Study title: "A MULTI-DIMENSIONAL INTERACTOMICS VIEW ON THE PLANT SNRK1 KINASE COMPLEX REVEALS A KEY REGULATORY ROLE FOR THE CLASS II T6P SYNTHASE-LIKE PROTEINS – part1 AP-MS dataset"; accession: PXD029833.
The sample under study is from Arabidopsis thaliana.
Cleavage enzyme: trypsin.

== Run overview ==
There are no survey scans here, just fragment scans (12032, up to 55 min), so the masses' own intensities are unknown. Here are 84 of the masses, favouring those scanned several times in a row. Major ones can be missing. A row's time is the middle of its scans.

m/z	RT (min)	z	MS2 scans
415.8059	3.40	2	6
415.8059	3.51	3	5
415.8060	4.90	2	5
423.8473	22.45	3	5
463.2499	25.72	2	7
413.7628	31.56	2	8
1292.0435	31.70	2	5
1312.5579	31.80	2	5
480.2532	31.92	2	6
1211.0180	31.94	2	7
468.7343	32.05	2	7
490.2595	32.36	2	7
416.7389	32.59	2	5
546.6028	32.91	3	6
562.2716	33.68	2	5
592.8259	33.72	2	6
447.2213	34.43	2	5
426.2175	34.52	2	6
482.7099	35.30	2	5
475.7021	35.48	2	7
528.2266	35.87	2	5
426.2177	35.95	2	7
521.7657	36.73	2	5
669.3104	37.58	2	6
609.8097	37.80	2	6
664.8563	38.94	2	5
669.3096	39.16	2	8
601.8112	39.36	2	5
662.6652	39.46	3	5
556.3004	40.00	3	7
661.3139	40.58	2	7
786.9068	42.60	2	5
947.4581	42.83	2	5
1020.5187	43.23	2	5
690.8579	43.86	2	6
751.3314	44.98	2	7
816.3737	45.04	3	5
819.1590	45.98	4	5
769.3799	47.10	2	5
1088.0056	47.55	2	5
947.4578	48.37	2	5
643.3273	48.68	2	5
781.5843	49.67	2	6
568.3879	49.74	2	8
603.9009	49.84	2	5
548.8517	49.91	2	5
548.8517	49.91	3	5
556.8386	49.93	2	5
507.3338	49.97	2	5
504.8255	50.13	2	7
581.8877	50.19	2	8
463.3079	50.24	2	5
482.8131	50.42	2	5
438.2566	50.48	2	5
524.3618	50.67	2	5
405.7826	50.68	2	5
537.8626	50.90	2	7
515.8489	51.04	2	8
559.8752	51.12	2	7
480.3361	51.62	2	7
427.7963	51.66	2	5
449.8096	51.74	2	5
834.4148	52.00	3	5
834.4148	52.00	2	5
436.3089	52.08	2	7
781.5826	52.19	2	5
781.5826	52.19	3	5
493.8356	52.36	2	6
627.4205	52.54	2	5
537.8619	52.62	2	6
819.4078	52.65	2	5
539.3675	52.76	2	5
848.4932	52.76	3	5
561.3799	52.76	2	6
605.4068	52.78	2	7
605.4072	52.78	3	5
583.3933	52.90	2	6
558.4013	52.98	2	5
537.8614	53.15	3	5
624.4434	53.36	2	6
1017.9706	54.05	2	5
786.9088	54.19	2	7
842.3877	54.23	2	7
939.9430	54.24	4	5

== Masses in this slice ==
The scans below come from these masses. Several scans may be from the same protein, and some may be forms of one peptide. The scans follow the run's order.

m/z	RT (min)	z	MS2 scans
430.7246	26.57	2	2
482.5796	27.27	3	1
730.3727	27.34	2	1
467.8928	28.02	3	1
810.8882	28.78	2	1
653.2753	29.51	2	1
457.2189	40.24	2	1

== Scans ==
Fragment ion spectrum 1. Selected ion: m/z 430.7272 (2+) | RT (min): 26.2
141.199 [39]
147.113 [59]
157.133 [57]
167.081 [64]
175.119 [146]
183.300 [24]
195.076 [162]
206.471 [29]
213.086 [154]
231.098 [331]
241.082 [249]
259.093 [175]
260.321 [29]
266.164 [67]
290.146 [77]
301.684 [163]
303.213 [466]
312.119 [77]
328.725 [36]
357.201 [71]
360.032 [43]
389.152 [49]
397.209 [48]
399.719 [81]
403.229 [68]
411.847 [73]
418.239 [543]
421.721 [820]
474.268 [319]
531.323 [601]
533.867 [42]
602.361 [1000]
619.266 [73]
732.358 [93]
Ranked matches:
- EEALDRK: 0.95
Protein: hypothetical protein (At5g12120, A0A178U7T2)
Peak assignments: 147.113 is y1, 231.098 is a2, 241.082 is b2-18, 259.093 is b2, 266.164 is y4^2, 301.684 is y5^2, 303.213 is y2, 312.119 is b3-18, 357.201 is y6-18^2, 418.239 is y3, 421.721 is p-18^2, 531.323 is y4, 602.361 is y5

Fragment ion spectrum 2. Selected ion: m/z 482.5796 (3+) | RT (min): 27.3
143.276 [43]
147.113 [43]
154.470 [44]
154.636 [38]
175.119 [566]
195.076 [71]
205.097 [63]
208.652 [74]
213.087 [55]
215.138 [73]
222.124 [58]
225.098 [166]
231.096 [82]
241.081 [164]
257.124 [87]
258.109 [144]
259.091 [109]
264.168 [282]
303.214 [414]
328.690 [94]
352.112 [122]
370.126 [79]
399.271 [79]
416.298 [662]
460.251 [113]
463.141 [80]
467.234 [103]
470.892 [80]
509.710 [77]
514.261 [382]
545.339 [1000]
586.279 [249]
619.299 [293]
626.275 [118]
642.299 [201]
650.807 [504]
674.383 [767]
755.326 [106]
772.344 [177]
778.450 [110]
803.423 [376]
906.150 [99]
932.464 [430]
Ranked matches:
- KQQEEEEELKR: 0.99
Protein: U1-type domain-containing protein (C24_LOCUS11720, A0A5S9XA42)
Peak assignments: 175.119 is y1, 208.652 is y3^2, 231.096 is internal-EE-28, 241.081 is internal-EE-18, 257.124 is internal-QQ, 258.109 is internal-QE, 259.091 is internal-EE, 264.168 is y4-18^2, 303.214 is y2, 328.690 is y5-18^2, 399.271 is y3-17, 416.298 is y3, 514.261 is b4, 545.339 is y4, 586.279 is y9-18^2, 626.275 is b5-17, 650.807 is y10-17^2, 674.383 is y5, 755.326 is b6-17, 772.344 is b6, 803.423 is y6, 932.464 is y7

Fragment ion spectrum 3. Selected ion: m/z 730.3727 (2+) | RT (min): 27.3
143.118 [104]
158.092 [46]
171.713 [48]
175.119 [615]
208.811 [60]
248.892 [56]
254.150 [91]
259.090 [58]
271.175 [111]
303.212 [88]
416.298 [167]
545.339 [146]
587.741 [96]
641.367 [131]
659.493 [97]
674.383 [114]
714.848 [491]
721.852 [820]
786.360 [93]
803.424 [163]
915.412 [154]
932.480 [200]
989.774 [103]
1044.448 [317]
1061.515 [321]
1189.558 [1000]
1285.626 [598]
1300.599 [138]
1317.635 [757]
Against scan 2, this peptide measures about 14.01 Da heavier. Shared peaks include that scan's y1, y2, y3, y4, y5, y6 and y7. Shifted by that mass: that scan's b6 to 786.360.
Ranked matches:
- K(me)QQEEEEELKR: 0.90
Protein: U1-type domain-containing protein (C24_LOCUS11720, A0A5S9XA42)
Peak assignments: 158.092 is y1-17, 175.119 is y1, 254.150 is b2-17, 259.090 is internal-EE, 271.175 is b2, 303.212 is y2, 416.298 is y3, 545.339 is y4, 674.383 is y5, 721.852 is p-17^2, 786.360 is b6, 803.424 is y6, 915.412 is b7, 932.480 is y7, 1044.448 is b8, 1061.515 is y8, 1189.558 is y9, 1285.626 is b10, 1300.599 is y10-17, 1317.635 is y10

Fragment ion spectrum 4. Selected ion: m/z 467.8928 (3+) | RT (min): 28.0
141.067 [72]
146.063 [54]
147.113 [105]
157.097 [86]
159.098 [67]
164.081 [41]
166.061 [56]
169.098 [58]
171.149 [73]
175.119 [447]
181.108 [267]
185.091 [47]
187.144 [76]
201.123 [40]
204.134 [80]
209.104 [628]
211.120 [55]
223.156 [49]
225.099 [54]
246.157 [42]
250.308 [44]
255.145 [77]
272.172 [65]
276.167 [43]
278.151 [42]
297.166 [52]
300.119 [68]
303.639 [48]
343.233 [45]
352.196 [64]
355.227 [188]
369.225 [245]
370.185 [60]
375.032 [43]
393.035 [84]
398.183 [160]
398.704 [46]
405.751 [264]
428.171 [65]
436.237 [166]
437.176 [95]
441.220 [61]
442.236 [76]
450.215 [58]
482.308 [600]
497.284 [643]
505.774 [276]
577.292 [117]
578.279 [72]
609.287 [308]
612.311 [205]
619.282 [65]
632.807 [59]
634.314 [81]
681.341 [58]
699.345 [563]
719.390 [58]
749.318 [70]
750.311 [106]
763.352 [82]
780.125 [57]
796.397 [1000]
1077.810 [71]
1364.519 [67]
Ranked matches:
- HAPYHPSDQPPR: 0.99
Protein: Protein EMSY-LIKE 4 (EML4, Q08A72)
Peak assignments: 157.097 is internal-PS-28, 169.098 is internal-AP, 175.119 is y1, 181.108 is a2, 185.091 is internal-PS, 209.104 is b2, 255.145 is y2-17, 272.172 is y2, 300.119 is internal-PSD, 352.196 is y3-17, 369.225 is y3, 398.183 is internal-PYH, 398.704 is y7^2, 437.176 is internal-HPSD, 497.284 is y4, 612.311 is y5, 632.807 is y11^2, 699.345 is y6, 796.397 is y7

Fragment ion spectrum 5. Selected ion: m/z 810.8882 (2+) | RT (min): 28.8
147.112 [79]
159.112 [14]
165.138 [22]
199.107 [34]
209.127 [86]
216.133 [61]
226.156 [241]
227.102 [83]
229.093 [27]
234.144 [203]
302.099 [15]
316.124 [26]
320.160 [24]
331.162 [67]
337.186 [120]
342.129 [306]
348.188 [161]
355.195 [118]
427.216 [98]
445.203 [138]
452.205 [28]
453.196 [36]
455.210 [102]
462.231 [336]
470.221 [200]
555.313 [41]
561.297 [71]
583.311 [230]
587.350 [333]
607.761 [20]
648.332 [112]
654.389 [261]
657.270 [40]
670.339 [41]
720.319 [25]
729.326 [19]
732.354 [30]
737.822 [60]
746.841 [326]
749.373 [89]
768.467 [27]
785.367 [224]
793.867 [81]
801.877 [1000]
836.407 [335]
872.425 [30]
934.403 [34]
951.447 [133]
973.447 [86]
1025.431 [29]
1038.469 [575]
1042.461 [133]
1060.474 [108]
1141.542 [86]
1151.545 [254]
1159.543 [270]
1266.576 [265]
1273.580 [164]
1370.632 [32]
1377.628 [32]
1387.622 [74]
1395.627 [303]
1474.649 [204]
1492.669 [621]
Ranked matches:
- KPEDISDSTSVNNSK: 0.99
Protein: hypothetical protein (At5g12120, A0A178U7T2)
Peak assignments: 147.112 is y1, 199.107 is internal-PE-28, 209.127 is b2-17, 216.133 is y2-18, 226.156 is b2, 227.102 is internal-PE, 229.093 is internal-NN, 234.144 is y2, 316.124 is internal-NNS, 331.162 is y3-17, 337.186 is b3-18, 342.129 is internal-PED, 348.188 is y3, 355.195 is b3, 445.203 is y4-17, 452.205 is b4-18, 453.196 is b4-17, 455.210 is internal-PEDI, 462.231 is y4, 470.221 is b4, 555.313 is a5, 561.297 is y5, 583.311 is b5, 648.332 is y6, 657.270 is internal-PEDISD, 670.339 is b6, 729.326 is b14-17^2, 732.354 is y7-17, 737.822 is b14^2, 746.841 is y14^2, 749.373 is y7, 785.367 is b7, 801.877 is p-18^2, 836.407 is y8, 934.403 is y9-17, 951.447 is y9, 973.447 is b9, 1038.469 is y10, 1042.461 is b10-18, 1060.474 is b10, 1141.542 is b11-18, 1151.545 is y11, 1159.543 is b11, 1266.576 is y12, 1273.580 is b12, 1377.628 is y13-18, 1387.622 is b13, 1395.627 is y13, 1474.649 is b14, 1492.669 is y14

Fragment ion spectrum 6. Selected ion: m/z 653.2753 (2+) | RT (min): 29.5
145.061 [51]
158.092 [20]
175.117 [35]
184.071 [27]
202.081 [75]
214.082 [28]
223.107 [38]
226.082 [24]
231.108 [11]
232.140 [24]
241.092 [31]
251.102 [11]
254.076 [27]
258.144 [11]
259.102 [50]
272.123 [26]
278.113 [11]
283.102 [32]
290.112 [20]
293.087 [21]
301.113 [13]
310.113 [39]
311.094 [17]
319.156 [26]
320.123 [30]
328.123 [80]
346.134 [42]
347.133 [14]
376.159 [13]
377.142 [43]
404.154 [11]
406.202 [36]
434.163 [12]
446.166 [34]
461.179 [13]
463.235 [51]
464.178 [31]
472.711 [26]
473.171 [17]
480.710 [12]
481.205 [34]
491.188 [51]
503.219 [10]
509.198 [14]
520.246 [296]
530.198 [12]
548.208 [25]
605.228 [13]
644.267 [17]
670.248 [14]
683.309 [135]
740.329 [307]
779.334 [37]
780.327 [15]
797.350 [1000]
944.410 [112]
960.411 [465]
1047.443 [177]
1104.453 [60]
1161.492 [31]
Ranked matches:
- SGGGSYGGYGGSSGR: 0.99
Protein: DEAD-box ATP-dependent RNA helicase 9, mitochondrial (RH9, Q9LUW6)
Peak assignments: 145.061 is b2, 158.092 is y1-17, 175.117 is y1, 184.071 is b3-18, 202.081 is b3, 223.107 is internal-SY-28, 231.108 is a4, 232.140 is y2, 241.092 is b4-18, 251.102 is internal-SY, 259.102 is b4, 278.113 is internal-YGG, 328.123 is b5-18, 346.134 is b5, 406.202 is y4, 480.710 is y10^2, 481.205 is a6, 491.188 is b6-18, 503.219 is y6-17, 509.198 is b6, 520.246 is y6, 548.208 is b7-18, 605.228 is b8-18, 644.267 is p-18^2, 683.309 is y7, 740.329 is y8, 779.334 is y9-18, 780.327 is y9-17, 797.350 is y9, 960.411 is y10, 1047.443 is y11, 1161.492 is y13

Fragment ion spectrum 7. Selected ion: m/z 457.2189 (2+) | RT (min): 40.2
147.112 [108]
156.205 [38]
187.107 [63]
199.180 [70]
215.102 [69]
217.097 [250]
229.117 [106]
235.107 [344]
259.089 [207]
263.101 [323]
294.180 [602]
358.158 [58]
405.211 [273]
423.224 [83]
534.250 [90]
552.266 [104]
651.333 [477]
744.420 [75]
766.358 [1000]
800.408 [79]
Ranked matches:
- FDVEEFK: 0.99
Protein: U1-type domain-containing protein (C24_LOCUS11720, A0A5S9XA42)
Peak assignments: 147.112 is y1, 187.107 is internal-DV-28, 215.102 is internal-DV, 229.117 is internal-VE, 235.107 is a2, 263.101 is b2, 294.180 is y2, 358.158 is internal-VEE, 405.211 is y3-18, 423.224 is y3, 534.250 is y4-18, 552.266 is y4, 651.333 is y5, 766.358 is y6

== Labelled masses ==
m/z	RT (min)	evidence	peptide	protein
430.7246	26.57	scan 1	EEALDRK	hypothetical protein (A0A178U7T2)
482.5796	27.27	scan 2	KQQEEEEELKR	U1-type domain-containing protein (A0A5S9XA42)
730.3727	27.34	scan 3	K(me)QQEEEEELKR	U1-type domain-containing protein (A0A5S9XA42)
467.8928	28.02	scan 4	HAPYHPSDQPPR	EML4
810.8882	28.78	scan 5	KPEDISDSTSVNNSK	hypothetical protein (A0A178U7T2)
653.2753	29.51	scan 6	SGGGSYGGYGGSSGR	RH9
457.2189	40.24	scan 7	FDVEEFK	U1-type domain-containing protein (A0A5S9XA42)

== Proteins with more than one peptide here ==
- Scans 1 and 5: 2 peptides of hypothetical protein (At5g12120, A0A178U7T2). These scans cover residues 265-279 and 305-311 of its 619 residues.
- Scans 2, 3 and 7: 2 peptides of U1-type domain-containing protein (C24_LOCUS11720, A0A5S9XA42). These scans cover residues 18-24 and 152-162 of its 202 residues.